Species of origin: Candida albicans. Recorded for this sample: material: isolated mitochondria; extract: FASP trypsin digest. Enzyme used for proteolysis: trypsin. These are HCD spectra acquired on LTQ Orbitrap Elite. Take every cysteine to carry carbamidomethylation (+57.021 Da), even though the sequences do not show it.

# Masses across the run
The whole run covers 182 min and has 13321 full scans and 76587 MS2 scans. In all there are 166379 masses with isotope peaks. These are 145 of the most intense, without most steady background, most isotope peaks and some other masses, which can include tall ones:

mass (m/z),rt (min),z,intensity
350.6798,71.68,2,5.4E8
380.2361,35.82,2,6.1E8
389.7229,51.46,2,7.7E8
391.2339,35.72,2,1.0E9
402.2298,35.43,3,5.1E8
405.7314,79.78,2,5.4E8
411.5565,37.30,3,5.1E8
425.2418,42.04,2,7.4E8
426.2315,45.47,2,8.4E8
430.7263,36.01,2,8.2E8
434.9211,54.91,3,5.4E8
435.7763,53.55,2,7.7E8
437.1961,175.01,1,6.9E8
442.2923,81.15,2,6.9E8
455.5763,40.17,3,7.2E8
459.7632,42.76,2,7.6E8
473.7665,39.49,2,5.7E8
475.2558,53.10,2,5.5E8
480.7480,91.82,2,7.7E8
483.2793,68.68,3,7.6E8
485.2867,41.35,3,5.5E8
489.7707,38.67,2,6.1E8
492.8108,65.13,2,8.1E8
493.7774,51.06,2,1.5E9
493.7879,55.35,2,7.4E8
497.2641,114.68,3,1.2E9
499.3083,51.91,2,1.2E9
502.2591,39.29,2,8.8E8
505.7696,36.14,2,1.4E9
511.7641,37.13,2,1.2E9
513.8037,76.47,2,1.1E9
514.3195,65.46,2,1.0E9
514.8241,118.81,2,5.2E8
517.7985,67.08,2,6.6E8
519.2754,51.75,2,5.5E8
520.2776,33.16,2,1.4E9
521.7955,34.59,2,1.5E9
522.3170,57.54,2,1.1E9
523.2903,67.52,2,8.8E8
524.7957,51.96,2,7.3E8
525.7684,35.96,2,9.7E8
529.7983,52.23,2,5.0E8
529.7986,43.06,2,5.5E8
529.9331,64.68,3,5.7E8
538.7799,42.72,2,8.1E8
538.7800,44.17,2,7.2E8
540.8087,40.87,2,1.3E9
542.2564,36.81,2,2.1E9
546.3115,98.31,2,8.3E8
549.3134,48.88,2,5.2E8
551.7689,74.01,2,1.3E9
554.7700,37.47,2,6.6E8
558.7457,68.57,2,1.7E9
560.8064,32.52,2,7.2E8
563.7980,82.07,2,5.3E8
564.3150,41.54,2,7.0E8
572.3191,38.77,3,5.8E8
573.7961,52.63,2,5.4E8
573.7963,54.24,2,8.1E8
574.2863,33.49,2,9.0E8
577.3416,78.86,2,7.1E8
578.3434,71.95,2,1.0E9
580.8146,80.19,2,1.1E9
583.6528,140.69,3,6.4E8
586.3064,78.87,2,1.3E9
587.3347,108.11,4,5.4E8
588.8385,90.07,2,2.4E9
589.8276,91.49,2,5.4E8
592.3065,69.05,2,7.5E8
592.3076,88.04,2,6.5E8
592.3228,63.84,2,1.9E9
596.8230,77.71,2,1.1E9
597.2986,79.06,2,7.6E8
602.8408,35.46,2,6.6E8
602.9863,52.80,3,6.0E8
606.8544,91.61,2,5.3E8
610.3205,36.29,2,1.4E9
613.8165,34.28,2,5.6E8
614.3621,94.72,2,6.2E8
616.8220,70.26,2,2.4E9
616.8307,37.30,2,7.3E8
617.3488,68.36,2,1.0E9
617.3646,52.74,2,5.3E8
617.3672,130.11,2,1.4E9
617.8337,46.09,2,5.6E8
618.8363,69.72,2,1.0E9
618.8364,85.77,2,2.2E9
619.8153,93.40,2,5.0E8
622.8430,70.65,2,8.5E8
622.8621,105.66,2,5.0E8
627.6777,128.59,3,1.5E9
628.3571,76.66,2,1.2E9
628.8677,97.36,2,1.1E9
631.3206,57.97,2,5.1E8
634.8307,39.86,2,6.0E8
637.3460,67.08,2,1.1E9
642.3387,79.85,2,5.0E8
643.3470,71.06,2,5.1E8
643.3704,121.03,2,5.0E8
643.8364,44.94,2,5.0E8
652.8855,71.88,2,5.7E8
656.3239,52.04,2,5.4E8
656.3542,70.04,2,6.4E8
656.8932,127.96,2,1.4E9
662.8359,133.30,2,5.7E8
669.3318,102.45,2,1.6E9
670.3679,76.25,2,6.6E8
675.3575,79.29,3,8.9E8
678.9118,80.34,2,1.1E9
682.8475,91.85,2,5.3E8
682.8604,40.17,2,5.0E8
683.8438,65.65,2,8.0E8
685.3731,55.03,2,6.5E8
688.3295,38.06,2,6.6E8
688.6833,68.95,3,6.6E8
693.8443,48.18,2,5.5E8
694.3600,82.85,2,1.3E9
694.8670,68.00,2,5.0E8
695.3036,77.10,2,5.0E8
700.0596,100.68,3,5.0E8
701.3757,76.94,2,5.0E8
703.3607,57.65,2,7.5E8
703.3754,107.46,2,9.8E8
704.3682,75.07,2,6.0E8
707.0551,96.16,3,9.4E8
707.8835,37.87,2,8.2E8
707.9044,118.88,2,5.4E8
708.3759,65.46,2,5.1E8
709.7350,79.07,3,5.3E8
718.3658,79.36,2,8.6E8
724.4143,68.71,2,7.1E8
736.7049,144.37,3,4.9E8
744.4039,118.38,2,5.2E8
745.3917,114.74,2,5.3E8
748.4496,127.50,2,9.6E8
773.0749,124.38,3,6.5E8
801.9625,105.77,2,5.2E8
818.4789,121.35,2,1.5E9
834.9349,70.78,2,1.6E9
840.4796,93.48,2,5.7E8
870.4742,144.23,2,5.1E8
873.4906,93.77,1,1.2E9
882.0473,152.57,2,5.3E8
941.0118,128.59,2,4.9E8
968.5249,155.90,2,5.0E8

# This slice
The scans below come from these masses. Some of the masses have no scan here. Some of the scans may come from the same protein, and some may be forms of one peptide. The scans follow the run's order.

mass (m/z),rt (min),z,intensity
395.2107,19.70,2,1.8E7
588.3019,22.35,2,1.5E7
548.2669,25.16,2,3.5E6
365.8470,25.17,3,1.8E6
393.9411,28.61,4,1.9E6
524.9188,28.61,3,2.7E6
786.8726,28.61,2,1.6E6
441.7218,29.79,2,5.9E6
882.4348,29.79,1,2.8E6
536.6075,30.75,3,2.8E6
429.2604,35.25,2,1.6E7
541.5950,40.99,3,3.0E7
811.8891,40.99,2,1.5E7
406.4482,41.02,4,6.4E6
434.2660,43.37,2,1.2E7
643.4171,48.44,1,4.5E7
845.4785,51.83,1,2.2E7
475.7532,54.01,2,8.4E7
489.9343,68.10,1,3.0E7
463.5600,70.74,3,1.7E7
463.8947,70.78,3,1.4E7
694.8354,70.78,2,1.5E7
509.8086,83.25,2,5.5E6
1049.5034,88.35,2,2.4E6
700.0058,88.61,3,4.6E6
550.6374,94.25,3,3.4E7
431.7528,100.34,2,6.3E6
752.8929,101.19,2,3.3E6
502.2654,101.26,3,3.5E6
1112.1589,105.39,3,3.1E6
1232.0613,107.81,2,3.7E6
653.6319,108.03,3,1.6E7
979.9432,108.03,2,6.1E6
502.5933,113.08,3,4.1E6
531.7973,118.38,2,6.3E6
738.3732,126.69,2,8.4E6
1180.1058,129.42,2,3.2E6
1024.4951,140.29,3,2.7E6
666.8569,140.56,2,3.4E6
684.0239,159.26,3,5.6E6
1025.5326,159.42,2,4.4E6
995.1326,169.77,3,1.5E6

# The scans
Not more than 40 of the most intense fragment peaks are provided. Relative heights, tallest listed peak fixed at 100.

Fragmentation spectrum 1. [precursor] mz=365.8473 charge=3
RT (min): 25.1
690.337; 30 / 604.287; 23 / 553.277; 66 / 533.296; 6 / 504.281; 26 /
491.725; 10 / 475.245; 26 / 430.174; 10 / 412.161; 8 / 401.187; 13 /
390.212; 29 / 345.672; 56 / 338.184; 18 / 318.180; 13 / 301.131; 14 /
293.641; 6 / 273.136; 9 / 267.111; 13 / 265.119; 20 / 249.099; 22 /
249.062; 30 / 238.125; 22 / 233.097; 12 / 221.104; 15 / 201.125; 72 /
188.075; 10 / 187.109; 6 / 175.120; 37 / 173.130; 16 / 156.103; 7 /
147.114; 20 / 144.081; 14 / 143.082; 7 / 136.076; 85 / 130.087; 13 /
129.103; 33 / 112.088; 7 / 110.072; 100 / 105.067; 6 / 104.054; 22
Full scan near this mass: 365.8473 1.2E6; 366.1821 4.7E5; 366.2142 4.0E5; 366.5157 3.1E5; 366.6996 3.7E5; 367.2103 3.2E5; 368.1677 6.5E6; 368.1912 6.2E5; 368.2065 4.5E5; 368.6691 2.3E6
Annotation: {"y1": 175.120, "y3": 390.212, "y4": 553.277, "y5": 690.337, "y5^2+": 345.672, "y7^2+": 491.725, "y6-18^2+": 401.187, "int. EH-18": 249.099, "int. YT": 265.119, "int. EH": 267.111, "int. HY-28": 273.136, "int. HY": 301.131, "int. YEH-18": 412.161, "int. YEH": 430.174, "immonium H": 110.072, "immonium R-17": 112.088, "immonium Y": 136.076}
Peptide candidates: {"IYEHYTNR": 0.99}
Source protein: AB hydrolase-1 domain-containing protein (CAALFM_C208390WA, Q59K70)

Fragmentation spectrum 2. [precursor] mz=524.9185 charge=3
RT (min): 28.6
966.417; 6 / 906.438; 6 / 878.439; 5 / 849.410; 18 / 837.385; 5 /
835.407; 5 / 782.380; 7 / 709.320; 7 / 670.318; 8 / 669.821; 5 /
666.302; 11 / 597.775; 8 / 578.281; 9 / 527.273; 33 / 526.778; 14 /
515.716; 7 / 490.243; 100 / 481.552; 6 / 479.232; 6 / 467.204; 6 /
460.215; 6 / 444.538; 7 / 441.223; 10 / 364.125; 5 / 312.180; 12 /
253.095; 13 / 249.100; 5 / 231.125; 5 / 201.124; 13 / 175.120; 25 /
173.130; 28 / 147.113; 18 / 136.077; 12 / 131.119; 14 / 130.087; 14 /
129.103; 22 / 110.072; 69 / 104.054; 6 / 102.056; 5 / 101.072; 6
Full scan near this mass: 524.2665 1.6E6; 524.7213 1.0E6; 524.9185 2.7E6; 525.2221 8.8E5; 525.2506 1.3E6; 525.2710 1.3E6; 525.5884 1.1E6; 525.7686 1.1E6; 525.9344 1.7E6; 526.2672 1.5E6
Annotation: {"y1": 175.120, "y2": 312.180, "y3": 441.223, "y4": 578.281, "y5": 709.320, "y6": 837.385, "y7": 966.417, "y9^2+": 597.775, "y10^2+": 666.302, "y10^3+": 444.538, "immonium Q": 101.072, "immonium E": 102.056, "immonium M": 104.054, "immonium H": 110.072}
Peptide candidates: {"LQHDLEQMHEHR": 0.99}
Source protein: RNA polymerase II subunit A C-terminal domain phosphatase (CAALFM_C307460WA, Q5ADU9)

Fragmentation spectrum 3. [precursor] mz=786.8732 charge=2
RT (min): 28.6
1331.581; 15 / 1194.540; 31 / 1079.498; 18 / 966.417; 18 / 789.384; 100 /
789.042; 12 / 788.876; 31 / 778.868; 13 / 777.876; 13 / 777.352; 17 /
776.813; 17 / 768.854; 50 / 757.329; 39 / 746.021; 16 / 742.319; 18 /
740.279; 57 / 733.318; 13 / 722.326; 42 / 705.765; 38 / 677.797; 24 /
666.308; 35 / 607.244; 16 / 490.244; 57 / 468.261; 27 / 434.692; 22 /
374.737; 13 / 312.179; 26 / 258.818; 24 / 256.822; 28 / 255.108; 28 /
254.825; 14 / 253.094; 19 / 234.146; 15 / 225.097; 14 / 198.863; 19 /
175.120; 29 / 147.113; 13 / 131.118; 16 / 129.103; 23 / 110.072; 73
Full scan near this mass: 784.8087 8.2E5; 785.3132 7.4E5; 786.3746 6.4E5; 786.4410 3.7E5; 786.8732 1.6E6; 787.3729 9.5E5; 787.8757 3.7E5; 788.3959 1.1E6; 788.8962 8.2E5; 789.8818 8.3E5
Same neutral mass as scan 2, in a different charge state and at about the same time. The peaks in common include scan 2's y1, y2, y7 and y10^2+.
Annotation: {"y1": 175.120, "y2": 312.179, "y7": 966.417, "y8": 1079.498, "y9": 1194.540, "y10": 1331.581, "y10^2+": 666.308, "parent-18^2+": 777.876, "immonium H": 110.072}
Peptide candidates: {"LQHDLEQMHEHR": 0.99}
Source protein: RNA polymerase II subunit A C-terminal domain phosphatase (CAALFM_C307460WA, Q5ADU9)

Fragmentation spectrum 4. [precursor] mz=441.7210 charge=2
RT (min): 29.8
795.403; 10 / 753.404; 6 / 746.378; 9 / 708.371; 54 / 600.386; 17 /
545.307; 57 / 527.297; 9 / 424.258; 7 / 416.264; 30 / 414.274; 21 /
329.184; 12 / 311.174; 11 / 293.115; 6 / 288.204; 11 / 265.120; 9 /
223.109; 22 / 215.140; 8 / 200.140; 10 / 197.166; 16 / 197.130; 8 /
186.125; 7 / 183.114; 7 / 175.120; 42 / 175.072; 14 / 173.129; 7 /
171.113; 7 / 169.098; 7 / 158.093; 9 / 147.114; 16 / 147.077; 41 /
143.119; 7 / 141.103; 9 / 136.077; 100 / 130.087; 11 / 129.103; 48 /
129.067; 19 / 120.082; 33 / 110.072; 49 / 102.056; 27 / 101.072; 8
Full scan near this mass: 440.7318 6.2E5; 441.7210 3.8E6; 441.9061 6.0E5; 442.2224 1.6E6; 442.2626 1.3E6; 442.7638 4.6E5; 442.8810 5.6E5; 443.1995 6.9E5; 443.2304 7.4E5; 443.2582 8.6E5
Annotation: {"y1": 175.120, "y2": 288.204, "y3": 416.264, "y4": 545.307, "y5": 708.371, "y6": 795.403, "b2": 175.072, "y1-17": 158.093, "y4-18": 527.297, "a2": 147.077, "int. YE-28": 265.120, "int. YE": 293.115, "immonium Q": 101.072, "immonium E": 102.056, "immonium Y": 136.077}
Peptide candidates: {"SSYEQIR": 0.99}
Source protein: AB hydrolase-1 domain-containing protein (CAALFM_C208390WA, Q59K70)

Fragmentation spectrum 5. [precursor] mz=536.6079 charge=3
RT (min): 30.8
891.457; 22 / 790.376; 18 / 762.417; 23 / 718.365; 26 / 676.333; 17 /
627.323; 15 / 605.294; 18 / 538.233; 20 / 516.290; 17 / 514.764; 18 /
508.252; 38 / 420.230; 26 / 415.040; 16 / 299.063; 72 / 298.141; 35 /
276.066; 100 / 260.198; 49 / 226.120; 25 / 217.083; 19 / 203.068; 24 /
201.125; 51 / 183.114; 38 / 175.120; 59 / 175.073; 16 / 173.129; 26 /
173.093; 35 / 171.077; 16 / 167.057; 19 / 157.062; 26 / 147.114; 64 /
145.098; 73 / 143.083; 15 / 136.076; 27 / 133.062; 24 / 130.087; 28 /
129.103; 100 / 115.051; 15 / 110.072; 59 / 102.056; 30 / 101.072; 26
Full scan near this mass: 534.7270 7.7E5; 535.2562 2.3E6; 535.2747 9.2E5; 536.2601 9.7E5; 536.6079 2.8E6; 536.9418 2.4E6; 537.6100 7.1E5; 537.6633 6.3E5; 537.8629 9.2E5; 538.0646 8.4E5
Annotation: none made
Peptide candidates: no confident match

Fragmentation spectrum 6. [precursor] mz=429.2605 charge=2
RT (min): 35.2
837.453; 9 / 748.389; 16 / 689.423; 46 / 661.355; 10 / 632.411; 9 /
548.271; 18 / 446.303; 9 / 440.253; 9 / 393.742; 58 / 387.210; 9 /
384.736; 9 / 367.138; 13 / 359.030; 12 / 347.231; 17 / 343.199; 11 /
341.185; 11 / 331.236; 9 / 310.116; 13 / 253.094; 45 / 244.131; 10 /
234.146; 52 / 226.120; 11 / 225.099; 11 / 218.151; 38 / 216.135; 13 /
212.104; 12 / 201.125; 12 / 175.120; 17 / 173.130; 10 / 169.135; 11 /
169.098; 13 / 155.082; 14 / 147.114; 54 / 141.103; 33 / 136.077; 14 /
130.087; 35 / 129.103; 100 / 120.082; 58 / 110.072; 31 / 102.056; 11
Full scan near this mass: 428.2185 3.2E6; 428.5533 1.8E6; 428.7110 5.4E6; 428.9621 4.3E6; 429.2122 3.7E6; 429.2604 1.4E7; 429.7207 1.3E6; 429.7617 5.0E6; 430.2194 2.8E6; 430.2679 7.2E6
Annotation: {"y1": 147.114, "y2": 234.146, "y3": 347.231, "y4": 446.303, "y7": 689.423, "y8^2+": 393.742, "b2": 169.098, "b3": 226.120, "y1-18": 129.103, "y1-17": 130.087, "y2-18": 216.135, "y8-18^2+": 384.736, "a2": 141.103, "int. GSV": 244.131, "int. PGSV": 341.185, "int. GSVV": 343.199, "int. PGSVV": 440.253}
Peptide candidates: {"APGSVVLSK": 0.99}
Source protein: AB hydrolase-1 domain-containing protein (CAALFM_C208390WA, Q59K70)

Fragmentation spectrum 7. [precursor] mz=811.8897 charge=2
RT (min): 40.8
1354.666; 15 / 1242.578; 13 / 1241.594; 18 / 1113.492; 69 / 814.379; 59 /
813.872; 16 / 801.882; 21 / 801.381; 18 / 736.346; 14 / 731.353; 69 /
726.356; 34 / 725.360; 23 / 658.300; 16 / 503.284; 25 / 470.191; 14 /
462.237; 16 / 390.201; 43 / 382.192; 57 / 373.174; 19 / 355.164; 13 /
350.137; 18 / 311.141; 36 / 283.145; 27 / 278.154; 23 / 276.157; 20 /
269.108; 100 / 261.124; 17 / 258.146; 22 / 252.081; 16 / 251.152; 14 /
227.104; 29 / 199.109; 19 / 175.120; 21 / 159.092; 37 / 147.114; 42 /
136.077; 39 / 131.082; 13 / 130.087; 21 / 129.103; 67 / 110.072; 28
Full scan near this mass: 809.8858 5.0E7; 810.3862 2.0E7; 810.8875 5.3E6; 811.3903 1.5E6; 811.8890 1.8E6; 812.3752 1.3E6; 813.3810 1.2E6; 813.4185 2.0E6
Annotation: {"y1": 175.120, "y6": 814.379, "y9": 1113.492, "y10": 1241.594, "y11": 1354.666, "b2": 269.108, "b3": 382.192, "immonium H": 110.072, "immonium Y": 136.077}
Peptide candidates: {"MHLKPSDSPYYER": 0.90}
Source protein: AB hydrolase-1 domain-containing protein (CAALFM_C208390WA, Q59K70)

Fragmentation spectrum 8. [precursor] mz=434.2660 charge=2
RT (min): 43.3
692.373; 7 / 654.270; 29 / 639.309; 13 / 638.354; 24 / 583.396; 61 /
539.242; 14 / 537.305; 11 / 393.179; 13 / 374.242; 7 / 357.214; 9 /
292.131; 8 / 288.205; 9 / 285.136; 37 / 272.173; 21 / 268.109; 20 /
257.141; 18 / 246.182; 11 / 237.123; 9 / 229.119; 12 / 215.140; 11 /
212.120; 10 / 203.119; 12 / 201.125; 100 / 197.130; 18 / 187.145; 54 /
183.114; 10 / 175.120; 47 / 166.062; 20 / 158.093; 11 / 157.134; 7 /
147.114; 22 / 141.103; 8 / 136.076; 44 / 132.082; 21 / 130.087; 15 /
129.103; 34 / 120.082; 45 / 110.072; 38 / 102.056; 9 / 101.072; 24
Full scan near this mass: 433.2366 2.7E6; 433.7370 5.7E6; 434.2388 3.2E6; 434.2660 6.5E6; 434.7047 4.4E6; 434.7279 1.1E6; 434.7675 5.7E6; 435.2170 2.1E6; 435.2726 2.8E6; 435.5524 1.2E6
Annotation: {"y1": 175.120, "y2": 288.205, "y5": 583.396, "b2": 285.136, "y1-17": 158.093, "a2": 257.141, "immonium H": 110.072, "immonium F": 120.082}
Peptide candidates: {"FHPVVLR": 0.80}
Source protein: AB hydrolase-1 domain-containing protein (CAALFM_C208390WA, Q59K70), if the peptide is right

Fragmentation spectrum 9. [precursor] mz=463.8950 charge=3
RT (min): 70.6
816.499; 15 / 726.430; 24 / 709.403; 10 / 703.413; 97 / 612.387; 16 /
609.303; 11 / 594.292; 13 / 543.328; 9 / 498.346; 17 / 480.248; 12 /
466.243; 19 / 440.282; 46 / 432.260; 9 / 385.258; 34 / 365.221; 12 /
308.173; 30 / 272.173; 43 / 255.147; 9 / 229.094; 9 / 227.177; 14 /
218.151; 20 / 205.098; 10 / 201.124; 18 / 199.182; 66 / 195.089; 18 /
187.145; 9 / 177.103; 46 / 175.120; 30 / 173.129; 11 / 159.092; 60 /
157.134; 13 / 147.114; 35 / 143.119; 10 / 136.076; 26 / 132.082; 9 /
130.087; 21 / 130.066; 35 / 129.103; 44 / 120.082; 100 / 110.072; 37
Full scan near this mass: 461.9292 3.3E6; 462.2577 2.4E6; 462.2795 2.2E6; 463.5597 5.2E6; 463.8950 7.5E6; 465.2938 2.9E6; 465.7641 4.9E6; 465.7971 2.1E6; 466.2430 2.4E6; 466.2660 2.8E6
Annotation: {"y1": 147.114, "y2": 218.151, "y3": 365.221, "y4": 480.248, "y5": 594.292, "b3": 308.173, "b6": 609.303, "y1-18": 129.103, "y1-17": 130.087, "y2-17": 201.124, "a2": 143.119, "immonium H": 110.072, "immonium F": 120.082, "immonium W": 159.092}
Peptide candidates: {"LGHVSDWNDFAK with an M+1 precursor": 0.99}
Source protein: AB hydrolase-1 domain-containing protein (CAALFM_C208390WA, Q59K70)

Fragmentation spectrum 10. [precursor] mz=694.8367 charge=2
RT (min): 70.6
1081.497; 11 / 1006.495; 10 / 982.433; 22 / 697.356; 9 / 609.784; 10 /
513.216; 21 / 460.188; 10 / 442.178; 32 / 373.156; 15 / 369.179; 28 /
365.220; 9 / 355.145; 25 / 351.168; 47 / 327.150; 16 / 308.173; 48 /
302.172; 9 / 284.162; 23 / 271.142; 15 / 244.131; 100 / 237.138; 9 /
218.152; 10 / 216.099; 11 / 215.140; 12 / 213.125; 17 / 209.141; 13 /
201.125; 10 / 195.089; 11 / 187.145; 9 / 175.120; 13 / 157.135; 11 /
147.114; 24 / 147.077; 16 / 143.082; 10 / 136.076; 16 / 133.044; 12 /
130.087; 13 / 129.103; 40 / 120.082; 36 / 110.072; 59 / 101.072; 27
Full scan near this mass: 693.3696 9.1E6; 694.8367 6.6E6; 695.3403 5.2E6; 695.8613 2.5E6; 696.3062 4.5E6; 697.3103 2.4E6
Annotation: {"y1": 147.114, "y2": 218.152, "y3": 365.220, "y8": 982.433, "y9": 1081.497, "y10^2+": 609.784, "b3": 308.173, "y1-18": 129.103, "y1-17": 130.087, "y2-17": 201.125, "immonium H": 110.072, "immonium F": 120.082}
Peptide candidates: {"LGHVSDWNDFAK": 0.99}
Source protein: AB hydrolase-1 domain-containing protein (CAALFM_C208390WA, Q59K70)

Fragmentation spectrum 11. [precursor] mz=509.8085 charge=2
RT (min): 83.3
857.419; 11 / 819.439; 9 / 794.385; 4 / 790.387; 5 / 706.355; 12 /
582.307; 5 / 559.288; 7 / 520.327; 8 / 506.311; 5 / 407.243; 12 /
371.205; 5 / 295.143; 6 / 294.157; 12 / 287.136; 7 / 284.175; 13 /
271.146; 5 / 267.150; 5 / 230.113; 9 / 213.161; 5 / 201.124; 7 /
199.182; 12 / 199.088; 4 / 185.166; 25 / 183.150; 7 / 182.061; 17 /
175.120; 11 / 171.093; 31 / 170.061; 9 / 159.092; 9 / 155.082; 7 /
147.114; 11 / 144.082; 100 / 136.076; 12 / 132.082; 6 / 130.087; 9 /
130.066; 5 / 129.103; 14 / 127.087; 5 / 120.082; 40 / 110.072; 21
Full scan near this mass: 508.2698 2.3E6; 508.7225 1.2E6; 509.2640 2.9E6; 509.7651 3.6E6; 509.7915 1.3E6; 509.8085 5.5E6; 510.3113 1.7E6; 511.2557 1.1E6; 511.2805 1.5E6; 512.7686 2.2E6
Annotation: none made
Peptide candidates: unassigned

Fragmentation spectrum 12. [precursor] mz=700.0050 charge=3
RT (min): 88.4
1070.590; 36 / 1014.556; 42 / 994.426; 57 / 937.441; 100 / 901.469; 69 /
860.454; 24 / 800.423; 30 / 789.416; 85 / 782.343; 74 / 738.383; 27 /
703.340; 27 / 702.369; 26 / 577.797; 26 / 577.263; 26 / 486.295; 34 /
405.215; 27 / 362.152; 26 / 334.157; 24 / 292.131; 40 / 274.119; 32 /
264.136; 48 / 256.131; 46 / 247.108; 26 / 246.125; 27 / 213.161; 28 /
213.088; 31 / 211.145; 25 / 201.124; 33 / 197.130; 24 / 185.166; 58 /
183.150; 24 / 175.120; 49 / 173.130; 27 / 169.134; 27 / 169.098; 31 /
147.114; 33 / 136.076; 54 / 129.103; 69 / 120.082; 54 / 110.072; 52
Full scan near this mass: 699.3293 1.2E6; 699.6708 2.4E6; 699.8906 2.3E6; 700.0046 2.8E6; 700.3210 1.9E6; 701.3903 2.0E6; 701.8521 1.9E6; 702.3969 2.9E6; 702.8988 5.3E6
Annotation: {"y1": 175.120, "y6": 703.340, "y8": 937.441, "b5": 577.263, "b2-17": 169.098, "immonium F": 120.082}
Peptide candidates: {"KGDFEPGTNTISFDNELGR with an M+1 precursor": 0.60}
Source protein: ATPase synthesis protein 25, mitochondrial (ATP25, Q59UH7), if the peptide is right

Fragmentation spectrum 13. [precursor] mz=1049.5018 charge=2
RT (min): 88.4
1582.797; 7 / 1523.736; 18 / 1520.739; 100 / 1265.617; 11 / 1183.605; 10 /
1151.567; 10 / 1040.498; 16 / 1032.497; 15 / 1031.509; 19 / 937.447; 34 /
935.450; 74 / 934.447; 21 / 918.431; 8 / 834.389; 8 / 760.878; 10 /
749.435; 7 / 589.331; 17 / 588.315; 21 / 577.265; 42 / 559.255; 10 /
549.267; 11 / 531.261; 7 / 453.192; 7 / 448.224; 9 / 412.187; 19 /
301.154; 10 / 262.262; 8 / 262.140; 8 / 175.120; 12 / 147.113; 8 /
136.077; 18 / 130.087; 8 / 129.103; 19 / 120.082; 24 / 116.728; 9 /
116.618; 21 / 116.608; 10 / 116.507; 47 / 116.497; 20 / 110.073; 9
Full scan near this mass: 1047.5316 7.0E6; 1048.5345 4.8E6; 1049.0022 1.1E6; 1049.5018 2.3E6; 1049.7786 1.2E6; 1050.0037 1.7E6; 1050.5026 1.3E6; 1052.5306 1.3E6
Annotation: {"y1": 175.120, "y5": 588.315, "y8": 937.447, "y10": 1151.567, "y11": 1265.617, "y14": 1520.739, "y14^2+": 760.878, "b3": 301.154, "b4": 448.224, "b5": 577.265, "b5-18": 559.255, "a5": 549.267, "parent-17^2+": 1040.498, "immonium F": 120.082}
Peptide candidates: {"KGDFEPGTNTISFDNELGR with an M+1 precursor": 0.90}
Source protein: ATPase synthesis protein 25, mitochondrial (ATP25, Q59UH7)

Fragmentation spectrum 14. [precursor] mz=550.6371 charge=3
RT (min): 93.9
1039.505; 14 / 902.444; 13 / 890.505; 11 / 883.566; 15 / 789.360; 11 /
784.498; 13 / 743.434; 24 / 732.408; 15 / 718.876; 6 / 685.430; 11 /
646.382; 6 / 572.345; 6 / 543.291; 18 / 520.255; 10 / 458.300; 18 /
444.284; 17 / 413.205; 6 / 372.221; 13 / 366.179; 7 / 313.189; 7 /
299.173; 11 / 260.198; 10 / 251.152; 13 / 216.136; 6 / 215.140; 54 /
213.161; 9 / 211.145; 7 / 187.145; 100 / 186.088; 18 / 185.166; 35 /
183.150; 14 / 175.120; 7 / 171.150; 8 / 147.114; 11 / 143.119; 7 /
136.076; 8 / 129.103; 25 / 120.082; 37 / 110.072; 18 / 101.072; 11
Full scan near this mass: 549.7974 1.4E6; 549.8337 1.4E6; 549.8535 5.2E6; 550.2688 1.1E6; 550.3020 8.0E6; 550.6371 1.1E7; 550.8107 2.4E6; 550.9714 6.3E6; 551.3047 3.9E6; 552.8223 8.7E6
Annotation: {"y1": 175.120, "y5": 543.291, "y7": 789.360, "y8": 902.444, "y9": 1039.505, "y9^2+": 520.255, "y13^2+": 718.876, "b2": 213.161, "a2": 185.166, "int. GQL": 299.173, "immonium Q": 101.072, "immonium H": 110.072}
Peptide candidates: {"LVGQLVHLMDSPSPR with an M+1 precursor": 0.90}
Source protein: Vacuolar protein 8 (VAC8, Q59MN0)
Likely interfering peptide: TLVVLNPLTK, charge 2, m/z 549.35; its peaks: y1 147.114, b2 215.140, y4 458.300, y5 572.345, y6 685.430, y7 784.498, y8 883.566

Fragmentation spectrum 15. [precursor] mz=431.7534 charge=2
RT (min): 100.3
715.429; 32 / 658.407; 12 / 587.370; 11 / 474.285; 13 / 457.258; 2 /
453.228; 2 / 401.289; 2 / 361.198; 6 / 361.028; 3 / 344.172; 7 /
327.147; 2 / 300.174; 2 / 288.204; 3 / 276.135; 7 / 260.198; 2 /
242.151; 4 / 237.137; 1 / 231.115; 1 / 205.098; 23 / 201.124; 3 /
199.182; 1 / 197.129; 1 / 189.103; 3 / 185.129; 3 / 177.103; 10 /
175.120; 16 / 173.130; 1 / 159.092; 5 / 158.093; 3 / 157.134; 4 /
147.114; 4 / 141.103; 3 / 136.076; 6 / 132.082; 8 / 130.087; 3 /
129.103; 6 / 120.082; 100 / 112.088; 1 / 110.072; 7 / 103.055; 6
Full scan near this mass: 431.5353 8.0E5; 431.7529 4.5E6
Annotation: {"y1": 175.120, "y2": 361.198, "y3": 474.285, "y4": 587.370, "y5": 658.407, "y6": 715.429, "b2": 205.098, "b3": 276.135, "y1-17": 158.093, "y2-17": 344.172, "y3-17": 457.258, "a2": 177.103, "int. AL-28": 157.134, "int. AL": 185.129, "int. GAL": 242.151, "int. LW": 300.174, "immonium R-17": 112.088, "immonium F": 120.082, "immonium W": 159.092}
Peptide candidates: {"FGALLWR": 0.99}
Source protein: ATPase synthesis protein 25, mitochondrial (ATP25, Q59UH7)

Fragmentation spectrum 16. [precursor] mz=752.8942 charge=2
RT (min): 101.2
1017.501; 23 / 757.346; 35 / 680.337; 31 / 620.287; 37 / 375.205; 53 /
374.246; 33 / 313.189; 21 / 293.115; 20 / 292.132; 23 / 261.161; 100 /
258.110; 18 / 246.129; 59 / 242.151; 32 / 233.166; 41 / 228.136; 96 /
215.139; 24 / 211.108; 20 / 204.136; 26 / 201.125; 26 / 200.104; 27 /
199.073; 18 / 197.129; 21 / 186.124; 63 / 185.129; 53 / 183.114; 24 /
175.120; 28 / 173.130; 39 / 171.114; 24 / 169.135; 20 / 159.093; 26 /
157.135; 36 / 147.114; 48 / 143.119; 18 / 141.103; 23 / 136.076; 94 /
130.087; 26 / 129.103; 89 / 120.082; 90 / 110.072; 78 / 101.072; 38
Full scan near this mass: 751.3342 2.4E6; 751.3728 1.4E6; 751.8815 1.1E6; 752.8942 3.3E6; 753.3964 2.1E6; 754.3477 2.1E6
Annotation: {"y1": 147.114, "y2": 261.161, "y6": 620.287, "y7": 757.346, "y9": 1017.501, "b2": 228.136, "b3": 375.205, "y1-18": 129.103, "y1-17": 130.087, "b2-17": 211.108, "int. LFL": 374.246, "immonium H": 110.072, "immonium F": 120.082}
Peptide candidates: {"INFLFLHGNGMNK": 0.99}
Source protein: AB hydrolase-1 domain-containing protein (CAALFM_C208390WA, Q59K70)

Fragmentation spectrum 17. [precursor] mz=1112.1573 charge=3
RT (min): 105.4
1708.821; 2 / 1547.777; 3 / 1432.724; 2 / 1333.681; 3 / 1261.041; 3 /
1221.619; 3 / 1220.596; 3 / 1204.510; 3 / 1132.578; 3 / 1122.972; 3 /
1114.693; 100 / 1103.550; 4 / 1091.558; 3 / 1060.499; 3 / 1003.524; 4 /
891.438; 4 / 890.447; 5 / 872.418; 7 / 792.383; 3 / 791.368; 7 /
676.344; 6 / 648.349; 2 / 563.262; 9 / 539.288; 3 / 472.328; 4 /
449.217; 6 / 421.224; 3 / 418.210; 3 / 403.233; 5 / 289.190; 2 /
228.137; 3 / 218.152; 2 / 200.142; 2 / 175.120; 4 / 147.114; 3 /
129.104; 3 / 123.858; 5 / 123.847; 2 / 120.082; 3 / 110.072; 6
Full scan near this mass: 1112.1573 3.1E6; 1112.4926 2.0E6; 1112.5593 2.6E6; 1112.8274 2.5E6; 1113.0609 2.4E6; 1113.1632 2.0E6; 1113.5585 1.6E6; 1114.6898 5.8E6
Annotation: {"y1": 175.120, "y3": 418.210, "y7": 872.418, "y9": 1060.499, "y19^2+": 1122.972, "y20^2+": 1204.510, "y21^2+": 1261.041, "b5-18": 539.288, "immonium H": 110.072}
Peptide candidates: {"ESLNLEQLYSDEQENEESHSTPEIDQDR": 0.90}
Source protein: ATPase synthesis protein 25, mitochondrial (ATP25, Q59UH7)

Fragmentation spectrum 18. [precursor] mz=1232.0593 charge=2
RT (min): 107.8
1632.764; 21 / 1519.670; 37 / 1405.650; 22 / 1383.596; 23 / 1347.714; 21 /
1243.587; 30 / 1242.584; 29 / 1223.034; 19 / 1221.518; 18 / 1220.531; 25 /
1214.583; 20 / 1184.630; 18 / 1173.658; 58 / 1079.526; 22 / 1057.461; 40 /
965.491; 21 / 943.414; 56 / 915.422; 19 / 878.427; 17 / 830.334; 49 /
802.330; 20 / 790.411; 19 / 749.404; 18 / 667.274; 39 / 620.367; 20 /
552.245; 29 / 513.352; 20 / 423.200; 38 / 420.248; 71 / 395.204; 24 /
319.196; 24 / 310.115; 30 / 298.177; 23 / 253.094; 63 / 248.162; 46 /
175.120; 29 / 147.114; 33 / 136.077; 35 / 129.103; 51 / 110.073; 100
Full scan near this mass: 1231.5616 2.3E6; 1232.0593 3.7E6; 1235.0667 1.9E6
Annotation: {"y1": 147.114, "y2": 248.162, "y3": 319.196, "y4": 420.248, "y6": 620.367, "y7": 749.404, "y9": 965.491, "y10": 1079.526, "y11": 1242.584, "y12": 1405.650, "y13": 1519.670, "y14": 1632.764, "b2": 253.094, "b3": 310.115, "b4": 423.200, "b5": 552.245, "b6": 667.274, "b7": 830.334, "b8": 943.414, "b9": 1057.461, "b10": 1220.531, "b11": 1383.596, "y1-18": 129.103, "a4": 395.204, "a8": 915.422, "parent-17^2+": 1223.034, "immonium H": 110.073, "immonium Y": 136.077, "y11 M+1": 1243.587}
Peptide candidates: {"HDGLEDYINYYNSEESITATK with an M+1 precursor": 0.99}
Source protein: AB hydrolase-1 domain-containing protein (CAALFM_C208390WA, Q59K70)

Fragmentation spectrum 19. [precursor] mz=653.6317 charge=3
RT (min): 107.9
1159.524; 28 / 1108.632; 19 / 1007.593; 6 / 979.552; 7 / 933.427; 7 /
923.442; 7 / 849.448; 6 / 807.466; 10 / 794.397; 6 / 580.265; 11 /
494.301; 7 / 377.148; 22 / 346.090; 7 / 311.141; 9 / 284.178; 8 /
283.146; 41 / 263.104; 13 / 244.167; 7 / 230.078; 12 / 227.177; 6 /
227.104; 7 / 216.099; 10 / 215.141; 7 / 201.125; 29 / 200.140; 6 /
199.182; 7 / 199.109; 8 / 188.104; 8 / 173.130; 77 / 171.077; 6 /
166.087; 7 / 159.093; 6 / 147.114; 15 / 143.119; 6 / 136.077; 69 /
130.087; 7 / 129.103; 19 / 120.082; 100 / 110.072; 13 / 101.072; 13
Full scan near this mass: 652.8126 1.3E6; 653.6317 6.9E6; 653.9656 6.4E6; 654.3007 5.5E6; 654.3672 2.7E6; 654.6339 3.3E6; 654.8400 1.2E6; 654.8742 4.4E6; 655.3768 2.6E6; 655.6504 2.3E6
Annotation: {"y1": 147.114, "y7": 933.427, "y9": 1159.524, "y9^2+": 580.265, "b2": 311.141, "y1-18": 129.103, "y1-17": 130.087, "a2": 283.146, "int. PE-28": 199.109, "int. PE": 227.104, "int. DN": 230.078, "int. FD": 263.104, "int. FDN": 377.148, "immonium H": 110.072, "immonium F": 120.082, "immonium Y": 136.077, "immonium W": 159.093}
Peptide candidates: {"FYFDNIPEGENWYHK": 0.90}
Source protein: AB hydrolase-1 domain-containing protein (CAALFM_C208390WA, Q59K70)

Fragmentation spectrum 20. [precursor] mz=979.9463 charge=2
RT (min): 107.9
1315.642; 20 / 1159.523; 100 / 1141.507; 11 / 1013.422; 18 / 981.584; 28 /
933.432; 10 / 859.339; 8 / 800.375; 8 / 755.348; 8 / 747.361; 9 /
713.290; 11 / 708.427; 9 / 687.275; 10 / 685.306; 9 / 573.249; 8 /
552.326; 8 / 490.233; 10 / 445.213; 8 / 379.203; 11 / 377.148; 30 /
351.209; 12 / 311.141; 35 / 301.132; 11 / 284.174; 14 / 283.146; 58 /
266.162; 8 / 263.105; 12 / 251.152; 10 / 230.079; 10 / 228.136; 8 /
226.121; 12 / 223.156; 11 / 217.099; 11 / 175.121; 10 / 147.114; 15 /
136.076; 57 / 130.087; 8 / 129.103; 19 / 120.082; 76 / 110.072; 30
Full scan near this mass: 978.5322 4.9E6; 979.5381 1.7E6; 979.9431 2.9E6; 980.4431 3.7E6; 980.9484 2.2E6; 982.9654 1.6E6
Same neutral mass as scan 19, in a different charge state and at about the same time. Recurring here: that scan's b2, y1, y7 and y9.
Annotation: {"y1": 147.114, "y2": 284.174, "y5": 747.361, "y7": 933.432, "y9": 1159.523, "b2": 311.141, "b5": 687.275, "b6": 800.375, "y1-18": 129.103, "y1-17": 130.087, "y2-18": 266.162, "y9-18": 1141.507, "a2": 283.146, "int. NI": 228.136, "int. DN": 230.079, "int. FD": 263.105, "int. NW": 301.132, "int. FDN": 377.148, "int. FDNI": 490.233, "int. PEGENW": 713.290, "immonium H": 110.072, "immonium F": 120.082, "immonium Y": 136.076}
Peptide candidates: {"FYFDNIPEGENWYHK": 0.99}
Source protein: AB hydrolase-1 domain-containing protein (CAALFM_C208390WA, Q59K70)

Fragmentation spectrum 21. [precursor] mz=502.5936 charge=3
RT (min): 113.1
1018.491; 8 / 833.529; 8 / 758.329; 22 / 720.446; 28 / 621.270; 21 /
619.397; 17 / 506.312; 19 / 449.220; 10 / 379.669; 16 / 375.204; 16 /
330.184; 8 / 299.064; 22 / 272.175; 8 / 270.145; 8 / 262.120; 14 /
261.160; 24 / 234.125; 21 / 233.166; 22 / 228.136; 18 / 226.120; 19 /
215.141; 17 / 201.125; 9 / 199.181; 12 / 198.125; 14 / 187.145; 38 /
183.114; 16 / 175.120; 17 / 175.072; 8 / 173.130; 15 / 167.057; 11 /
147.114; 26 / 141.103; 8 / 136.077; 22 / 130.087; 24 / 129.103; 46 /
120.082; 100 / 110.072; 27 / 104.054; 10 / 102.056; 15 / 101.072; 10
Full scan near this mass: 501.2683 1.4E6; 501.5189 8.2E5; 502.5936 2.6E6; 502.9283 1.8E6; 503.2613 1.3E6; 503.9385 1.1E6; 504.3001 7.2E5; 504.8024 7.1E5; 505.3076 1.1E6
Against scan 16, the neutral mass is about 0.99 Da heavier. The peaks in common include scan 16's b2, b3, y1 and y2. Shifted by that mass: scan 16's y6 to 621.270, y7 to 758.329, y9 to 1018.491.
Annotation: {"y1": 147.114, "y2": 261.160, "y4": 449.220, "y6": 621.270, "y7": 758.329, "y7^2+": 379.669, "y9": 1018.491, "b2": 228.136, "b3": 375.204, "y1-18": 129.103, "y1-17": 130.087, "int. NF-28": 234.125, "int. NF": 262.120, "immonium M": 104.054, "immonium H": 110.072, "immonium F": 120.082}
Peptide candidates: {"INFLFLHGN(deam)GMNK": 0.95}
Source protein: AB hydrolase-1 domain-containing protein (CAALFM_C208390WA, Q59K70)

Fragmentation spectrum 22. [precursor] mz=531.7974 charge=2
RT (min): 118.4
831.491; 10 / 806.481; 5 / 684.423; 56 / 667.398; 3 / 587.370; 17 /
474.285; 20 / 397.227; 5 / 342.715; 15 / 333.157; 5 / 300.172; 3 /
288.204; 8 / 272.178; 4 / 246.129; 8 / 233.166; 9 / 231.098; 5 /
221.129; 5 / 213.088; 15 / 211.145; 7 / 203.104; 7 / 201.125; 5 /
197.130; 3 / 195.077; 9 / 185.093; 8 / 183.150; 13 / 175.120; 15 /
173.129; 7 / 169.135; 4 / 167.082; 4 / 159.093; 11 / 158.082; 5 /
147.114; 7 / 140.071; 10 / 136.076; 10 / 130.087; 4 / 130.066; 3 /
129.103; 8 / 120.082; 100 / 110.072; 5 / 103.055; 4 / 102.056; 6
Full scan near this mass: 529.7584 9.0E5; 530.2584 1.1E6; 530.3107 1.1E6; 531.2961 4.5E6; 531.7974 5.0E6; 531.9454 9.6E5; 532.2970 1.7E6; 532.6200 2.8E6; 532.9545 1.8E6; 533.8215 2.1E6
Annotation: {"y1": 175.120, "y2": 288.204, "y3": 474.285, "y4": 587.370, "y5": 684.423, "y5^2+": 342.715, "y6": 831.491, "b2": 231.098, "y5-17": 667.398, "b2-18": 213.088, "a1": 102.056, "a2": 203.104, "int. PL-28": 183.150, "int. PL": 211.145, "int. LW-28": 272.178, "int. LW": 300.172, "int. PLW": 397.227, "immonium F": 120.082, "immonium W": 159.093}
Peptide candidates: {"ETFPLWLR with an M+1 precursor": 0.99}
Source protein: ATPase synthesis protein 25, mitochondrial (ATP25, Q59UH7)

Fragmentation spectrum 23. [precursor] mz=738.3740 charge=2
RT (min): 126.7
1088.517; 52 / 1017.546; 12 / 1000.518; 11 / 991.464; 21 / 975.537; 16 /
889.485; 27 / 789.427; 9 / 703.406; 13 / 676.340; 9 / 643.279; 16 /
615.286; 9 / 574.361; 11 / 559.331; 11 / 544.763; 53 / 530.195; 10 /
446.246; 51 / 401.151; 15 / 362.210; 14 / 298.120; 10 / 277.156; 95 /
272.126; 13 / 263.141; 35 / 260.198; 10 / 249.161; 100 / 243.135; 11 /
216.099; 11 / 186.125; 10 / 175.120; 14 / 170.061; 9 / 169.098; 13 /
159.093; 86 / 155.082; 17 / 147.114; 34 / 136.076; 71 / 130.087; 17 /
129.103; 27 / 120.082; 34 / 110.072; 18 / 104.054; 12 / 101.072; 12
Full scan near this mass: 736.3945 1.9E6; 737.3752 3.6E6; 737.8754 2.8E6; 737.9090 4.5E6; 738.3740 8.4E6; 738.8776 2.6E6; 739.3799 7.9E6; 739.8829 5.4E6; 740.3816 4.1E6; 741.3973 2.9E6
Annotation: {"y1": 147.114, "y2": 260.198, "y5": 574.361, "y6": 703.406, "y7": 889.485, "y8": 1017.546, "b3": 272.126, "y1-18": 129.103, "y1-17": 130.087, "y8-17": 1000.518, "immonium Q": 101.072, "immonium W": 159.093}
Peptide candidates: {"GDVWQWESNLIK with an M+1 precursor": 0.99}
Source protein: RNA polymerase II subunit A C-terminal domain phosphatase (CAALFM_C307460WA, Q5ADU9)

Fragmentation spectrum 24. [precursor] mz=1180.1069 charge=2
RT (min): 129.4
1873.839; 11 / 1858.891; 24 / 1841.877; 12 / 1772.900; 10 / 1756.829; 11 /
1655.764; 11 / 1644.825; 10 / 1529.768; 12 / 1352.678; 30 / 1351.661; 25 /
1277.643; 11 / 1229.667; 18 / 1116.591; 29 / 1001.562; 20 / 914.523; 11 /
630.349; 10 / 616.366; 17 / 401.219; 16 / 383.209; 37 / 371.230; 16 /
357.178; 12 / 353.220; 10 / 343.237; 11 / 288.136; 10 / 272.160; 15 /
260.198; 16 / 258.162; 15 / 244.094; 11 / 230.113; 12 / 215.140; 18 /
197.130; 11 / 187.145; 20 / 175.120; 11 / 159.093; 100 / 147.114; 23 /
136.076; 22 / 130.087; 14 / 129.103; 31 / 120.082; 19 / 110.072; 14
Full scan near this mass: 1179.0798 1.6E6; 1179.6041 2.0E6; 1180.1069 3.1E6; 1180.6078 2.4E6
Annotation: {"y1": 147.114, "y2": 260.198, "y5": 616.366, "y8": 914.523, "y9": 1001.562, "y10": 1116.591, "y11": 1229.667, "y17": 1858.891, "b2": 215.140, "b3": 401.219, "y1-18": 129.103, "y1-17": 130.087, "y17-17": 1841.877, "b2-18": 197.130, "b3-18": 383.209, "a2": 187.145, "int. EN": 244.094, "int. TW": 288.136, "int. LNE": 357.178, "immonium W": 159.093}
Peptide candidates: {"LTWVSENNNALDSANLNEIIK with an M+1 precursor": 0.95}
Source protein: ATPase synthesis protein 25, mitochondrial (ATP25, Q59UH7)

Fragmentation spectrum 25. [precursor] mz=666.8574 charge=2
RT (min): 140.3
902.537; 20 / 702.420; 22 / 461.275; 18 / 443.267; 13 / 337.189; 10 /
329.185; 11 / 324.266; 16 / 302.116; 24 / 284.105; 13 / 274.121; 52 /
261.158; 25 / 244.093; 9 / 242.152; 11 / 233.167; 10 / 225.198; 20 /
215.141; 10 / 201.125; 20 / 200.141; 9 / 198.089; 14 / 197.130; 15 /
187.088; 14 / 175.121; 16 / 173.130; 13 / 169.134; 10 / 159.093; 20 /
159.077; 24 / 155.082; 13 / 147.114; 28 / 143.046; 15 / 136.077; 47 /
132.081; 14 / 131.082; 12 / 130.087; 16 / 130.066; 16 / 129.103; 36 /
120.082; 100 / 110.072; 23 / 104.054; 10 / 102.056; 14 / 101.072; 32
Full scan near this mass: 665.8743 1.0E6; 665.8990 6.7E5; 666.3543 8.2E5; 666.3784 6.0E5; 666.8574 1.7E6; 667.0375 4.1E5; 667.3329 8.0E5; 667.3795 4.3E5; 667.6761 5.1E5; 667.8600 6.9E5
Annotation: {"y1": 147.114, "y2": 261.158, "y4": 461.275, "y6": 702.420, "y8": 902.537, "b2": 302.116, "y1-18": 129.103, "y1-17": 130.087, "y4-18": 443.267, "b2-18": 284.105, "a2": 274.121, "int. QSI": 329.185, "immonium Q": 101.072, "immonium W": 159.093}
Peptide candidates: {"DWQSILQSLNK with an M+1 precursor": 0.99}
Source protein: ATPase synthesis protein 25, mitochondrial (ATP25, Q59UH7)

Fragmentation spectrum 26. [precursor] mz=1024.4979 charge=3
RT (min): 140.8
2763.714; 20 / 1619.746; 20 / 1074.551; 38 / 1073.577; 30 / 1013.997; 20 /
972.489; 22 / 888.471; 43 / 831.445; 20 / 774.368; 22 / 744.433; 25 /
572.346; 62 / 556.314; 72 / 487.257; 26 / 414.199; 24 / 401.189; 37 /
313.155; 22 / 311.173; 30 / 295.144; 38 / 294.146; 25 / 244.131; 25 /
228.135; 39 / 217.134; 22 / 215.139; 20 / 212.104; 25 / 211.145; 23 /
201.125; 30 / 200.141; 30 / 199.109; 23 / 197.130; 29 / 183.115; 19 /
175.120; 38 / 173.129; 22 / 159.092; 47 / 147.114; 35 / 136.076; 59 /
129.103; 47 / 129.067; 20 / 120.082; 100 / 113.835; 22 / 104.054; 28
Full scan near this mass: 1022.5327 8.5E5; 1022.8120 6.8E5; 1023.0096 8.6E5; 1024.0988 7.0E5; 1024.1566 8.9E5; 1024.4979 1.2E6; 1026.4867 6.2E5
Annotation: {"y1": 147.114, "y5": 572.346, "y7": 744.433, "y8": 831.445, "y9": 888.471, "y11": 1073.577, "y1-18": 129.103, "int. PSQ-18": 295.144, "int. PSQ": 313.155, "int. IGNE": 414.199, "immonium Y": 136.076, "immonium W": 159.092}
Peptide candidates: {"SCGSWDDIYTVSIGNELVNAGSATPSQIK with an M+2 precursor": 0.50, "SCGSWDDIYTVSIGNELVN(deam)AGSATPSQIK with an M+1 precursor": 0.10}
Deamidation and a 13C precursor both add about 1 Da.
Source protein: Cell surface mannoprotein MP65 (MP65, Q59XX2), if the peptide is right

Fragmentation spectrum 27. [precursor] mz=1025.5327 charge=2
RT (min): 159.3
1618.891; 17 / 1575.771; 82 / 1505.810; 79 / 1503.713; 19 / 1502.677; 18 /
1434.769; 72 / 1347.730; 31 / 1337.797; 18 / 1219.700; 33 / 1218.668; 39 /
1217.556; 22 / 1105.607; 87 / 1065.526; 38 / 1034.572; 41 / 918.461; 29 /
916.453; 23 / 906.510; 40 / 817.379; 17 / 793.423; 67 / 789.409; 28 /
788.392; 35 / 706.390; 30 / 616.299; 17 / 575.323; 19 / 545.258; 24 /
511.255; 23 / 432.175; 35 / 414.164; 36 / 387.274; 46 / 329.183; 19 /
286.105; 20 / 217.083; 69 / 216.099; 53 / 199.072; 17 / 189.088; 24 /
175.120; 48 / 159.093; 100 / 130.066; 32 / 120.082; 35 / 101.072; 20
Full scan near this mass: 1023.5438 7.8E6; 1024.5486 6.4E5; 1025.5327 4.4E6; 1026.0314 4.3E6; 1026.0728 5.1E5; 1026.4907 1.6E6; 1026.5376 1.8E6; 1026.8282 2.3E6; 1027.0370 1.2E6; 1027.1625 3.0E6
Annotation: {"y1": 175.120, "y3": 387.274, "y6": 706.390, "y7": 793.423, "y8": 906.510, "y9": 1034.572, "y10": 1105.607, "y12": 1347.730, "y13": 1434.769, "y14": 1505.810, "y15": 1618.891, "b2": 217.083, "b4": 432.175, "b5": 545.258, "b6": 616.299, "b2-18": 199.072, "b3-18": 286.105, "b4-18": 414.164, "a2": 189.088, "int. SQ": 216.099, "int. SQI": 329.183, "immonium Q": 101.072, "immonium F": 120.082}
Peptide candidates: {"SESQIASEIAQLSGFDVIR": 0.99}
Source protein: Cell surface mannoprotein MP65 (MP65, Q59XX2)

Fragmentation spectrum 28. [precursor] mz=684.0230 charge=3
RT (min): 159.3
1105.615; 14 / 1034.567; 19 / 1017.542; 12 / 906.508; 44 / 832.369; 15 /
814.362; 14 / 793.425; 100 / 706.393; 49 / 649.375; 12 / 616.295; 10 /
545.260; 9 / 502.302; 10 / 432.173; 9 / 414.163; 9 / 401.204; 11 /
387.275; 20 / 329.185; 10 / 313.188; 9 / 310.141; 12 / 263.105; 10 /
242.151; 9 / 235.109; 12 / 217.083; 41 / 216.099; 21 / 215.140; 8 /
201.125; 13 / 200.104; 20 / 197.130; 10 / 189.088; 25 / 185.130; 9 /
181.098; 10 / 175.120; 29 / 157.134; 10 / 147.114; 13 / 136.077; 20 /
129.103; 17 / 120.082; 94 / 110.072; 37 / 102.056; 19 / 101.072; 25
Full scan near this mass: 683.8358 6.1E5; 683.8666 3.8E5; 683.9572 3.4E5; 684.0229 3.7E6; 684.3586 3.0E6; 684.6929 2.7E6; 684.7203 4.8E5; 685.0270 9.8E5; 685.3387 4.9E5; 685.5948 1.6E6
Same neutral mass as scan 27, at another charge and at about the same time. The peaks in common include that scan's b6, y1, y3, y6, y7, y8, y9 and y10.
Annotation: {"y1": 175.120, "y3": 387.275, "y4": 502.302, "y5": 649.375, "y6": 706.393, "y7": 793.425, "y8": 906.508, "y9": 1034.567, "y10": 1105.615, "b2": 217.083, "b4": 432.173, "b5": 545.260, "b6": 616.295, "b8": 832.369, "y9-17": 1017.542, "b4-18": 414.163, "b8-18": 814.362, "a2": 189.088, "int. IA-28": 157.134, "int. IA": 185.130, "int. AQ": 200.104, "int. LS": 201.125, "int. SQ": 216.099, "int. FD-28": 235.109, "int. QI": 242.151, "int. FD": 263.105, "int. QIA": 313.188, "int. SQI": 329.185, "int. IASE": 401.204, "immonium Q": 101.072, "immonium E": 102.056, "immonium F": 120.082}
Peptide candidates: {"SESQIASEIAQLSGFDVIR": 0.99}
Source protein: Cell surface mannoprotein MP65 (MP65, Q59XX2)

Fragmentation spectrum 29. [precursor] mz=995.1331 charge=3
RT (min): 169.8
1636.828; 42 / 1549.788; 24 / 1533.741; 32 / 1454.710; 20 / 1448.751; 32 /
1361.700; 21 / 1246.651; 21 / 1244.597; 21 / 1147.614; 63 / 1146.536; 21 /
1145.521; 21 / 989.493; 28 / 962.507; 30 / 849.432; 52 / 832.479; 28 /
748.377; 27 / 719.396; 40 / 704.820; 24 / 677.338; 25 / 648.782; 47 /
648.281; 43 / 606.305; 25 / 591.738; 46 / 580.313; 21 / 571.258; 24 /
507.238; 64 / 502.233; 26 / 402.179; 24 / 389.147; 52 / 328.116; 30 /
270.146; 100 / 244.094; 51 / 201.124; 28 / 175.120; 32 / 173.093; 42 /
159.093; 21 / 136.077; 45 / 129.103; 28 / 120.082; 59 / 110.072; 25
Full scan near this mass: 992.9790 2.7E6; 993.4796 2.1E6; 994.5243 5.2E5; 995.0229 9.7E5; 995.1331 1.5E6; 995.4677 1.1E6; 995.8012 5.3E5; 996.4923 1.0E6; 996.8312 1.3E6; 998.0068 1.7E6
Annotation: {"y4": 571.258, "y9": 1145.521, "y10": 1244.597, "b10^2+": 591.738, "b11^2+": 648.281, "b12^2+": 704.820, "y1-18": 129.103, "y8-18^2+": 507.238, "immonium H": 110.072, "immonium F": 120.082, "immonium Y": 136.077, "b11^2+ M+1": 648.782}
Peptide candidates: {"YHNMHAESPDLIMSLVNDFVVTCYK": 0.90}
Source protein: AB hydrolase-1 domain-containing protein (CAALFM_C208390WA, Q59K70)

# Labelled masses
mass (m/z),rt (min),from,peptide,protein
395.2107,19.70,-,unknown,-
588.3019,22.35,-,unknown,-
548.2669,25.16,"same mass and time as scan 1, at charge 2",IYEHYTNR,AB hydrolase-1 domain-containing protein (Q59K70)
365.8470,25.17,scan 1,IYEHYTNR,AB hydrolase-1 domain-containing protein (Q59K70)
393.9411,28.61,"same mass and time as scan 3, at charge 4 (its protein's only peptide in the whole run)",LQHDLEQMHEHR,RNA polymerase II subunit A C-terminal domain phosphatase (Q5ADU9) (rests on one peptide)
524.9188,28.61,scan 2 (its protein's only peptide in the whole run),LQHDLEQMHEHR,RNA polymerase II subunit A C-terminal domain phosphatase (Q5ADU9) (rests on one peptide)
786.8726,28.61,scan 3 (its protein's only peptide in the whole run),LQHDLEQMHEHR,RNA polymerase II subunit A C-terminal domain phosphatase (Q5ADU9) (rests on one peptide)
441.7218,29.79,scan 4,SSYEQIR,AB hydrolase-1 domain-containing protein (Q59K70)
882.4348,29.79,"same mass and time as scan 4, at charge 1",SSYEQIR,AB hydrolase-1 domain-containing protein (Q59K70)
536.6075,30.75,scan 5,unknown,-
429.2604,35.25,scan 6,APGSVVLSK,AB hydrolase-1 domain-containing protein (Q59K70)
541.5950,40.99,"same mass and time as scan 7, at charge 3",MHLKPSDSPYYER,AB hydrolase-1 domain-containing protein (Q59K70)
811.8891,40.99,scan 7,MHLKPSDSPYYER,AB hydrolase-1 domain-containing protein (Q59K70)
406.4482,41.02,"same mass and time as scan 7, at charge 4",MHLKPSDSPYYER,AB hydrolase-1 domain-containing protein (Q59K70)
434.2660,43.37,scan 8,FHPVVLR (uncertain),"AB hydrolase-1 domain-containing protein (Q59K70), if the peptide is right"
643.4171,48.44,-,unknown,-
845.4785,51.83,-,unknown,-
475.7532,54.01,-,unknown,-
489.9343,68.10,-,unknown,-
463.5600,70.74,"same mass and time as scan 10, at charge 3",LGHVSDWNDFAK,AB hydrolase-1 domain-containing protein (Q59K70)
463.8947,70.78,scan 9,LGHVSDWNDFAK with an M+1 precursor,AB hydrolase-1 domain-containing protein (Q59K70)
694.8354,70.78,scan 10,LGHVSDWNDFAK,AB hydrolase-1 domain-containing protein (Q59K70)
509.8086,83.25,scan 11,unknown,-
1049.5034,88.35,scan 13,KGDFEPGTNTISFDNELGR with an M+1 precursor,ATP25
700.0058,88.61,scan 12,KGDFEPGTNTISFDNELGR with an M+1 precursor (uncertain),"ATP25, if the peptide is right"
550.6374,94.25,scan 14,LVGQLVHLMDSPSPR with an M+1 precursor,VAC8
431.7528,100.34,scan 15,FGALLWR,ATP25
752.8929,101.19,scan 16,INFLFLHGNGMNK,AB hydrolase-1 domain-containing protein (Q59K70)
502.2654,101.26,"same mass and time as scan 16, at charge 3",INFLFLHGNGMNK,AB hydrolase-1 domain-containing protein (Q59K70)
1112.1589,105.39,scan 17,ESLNLEQLYSDEQENEESHSTPEIDQDR,ATP25
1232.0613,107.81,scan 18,HDGLEDYINYYNSEESITATK with an M+1 precursor,AB hydrolase-1 domain-containing protein (Q59K70)
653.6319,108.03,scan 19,FYFDNIPEGENWYHK,AB hydrolase-1 domain-containing protein (Q59K70)
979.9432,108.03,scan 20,FYFDNIPEGENWYHK,AB hydrolase-1 domain-containing protein (Q59K70)
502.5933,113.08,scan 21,INFLFLHGN(deam)GMNK,AB hydrolase-1 domain-containing protein (Q59K70)
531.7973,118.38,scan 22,ETFPLWLR with an M+1 precursor,ATP25
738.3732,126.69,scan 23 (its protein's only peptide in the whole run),GDVWQWESNLIK with an M+1 precursor,RNA polymerase II subunit A C-terminal domain phosphatase (Q5ADU9) (rests on one peptide)
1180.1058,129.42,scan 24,LTWVSENNNALDSANLNEIIK with an M+1 precursor,ATP25
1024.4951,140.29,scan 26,SCGSWDDIYTVSIGNELVNAGSATPSQIK with an M+2 precursor (uncertain),"MP65, if the peptide is right"
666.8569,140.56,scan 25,DWQSILQSLNK with an M+1 precursor,ATP25
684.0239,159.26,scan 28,SESQIASEIAQLSGFDVIR,MP65
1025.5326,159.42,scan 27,SESQIASEIAQLSGFDVIR,MP65
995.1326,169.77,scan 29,YHNMHAESPDLIMSLVNDFVVTCYK,AB hydrolase-1 domain-containing protein (Q59K70)

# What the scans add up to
- Scans 1, 4, 6, 7, 9, 10, 16, 18, 19, 20, 21 and 29: 9 peptides of AB hydrolase-1 domain-containing protein (CAALFM_C208390WA, Q59K70). These scans cover residues 1-13, 25-33, 63-75, 120-131, 210-232, 268-295 and 332-356 of its 397 residues. Scan 8 may belong here too.
- Scans 2, 3 and 23: 2 peptides of RNA polymerase II subunit A C-terminal domain phosphatase (CAALFM_C307460WA, Q5ADU9). These scans cover residues 312-323 and 441-452 of its 768 residues.
- Scans 13, 15, 17, 22, 24 and 25: 6 peptides of ATPase synthesis protein 25, mitochondrial (ATP25, Q59UH7). These scans cover residues 213-240, 394-421, 423-441, 457-464 and 483-493 of its 580 residues. Scan 12 may belong here too.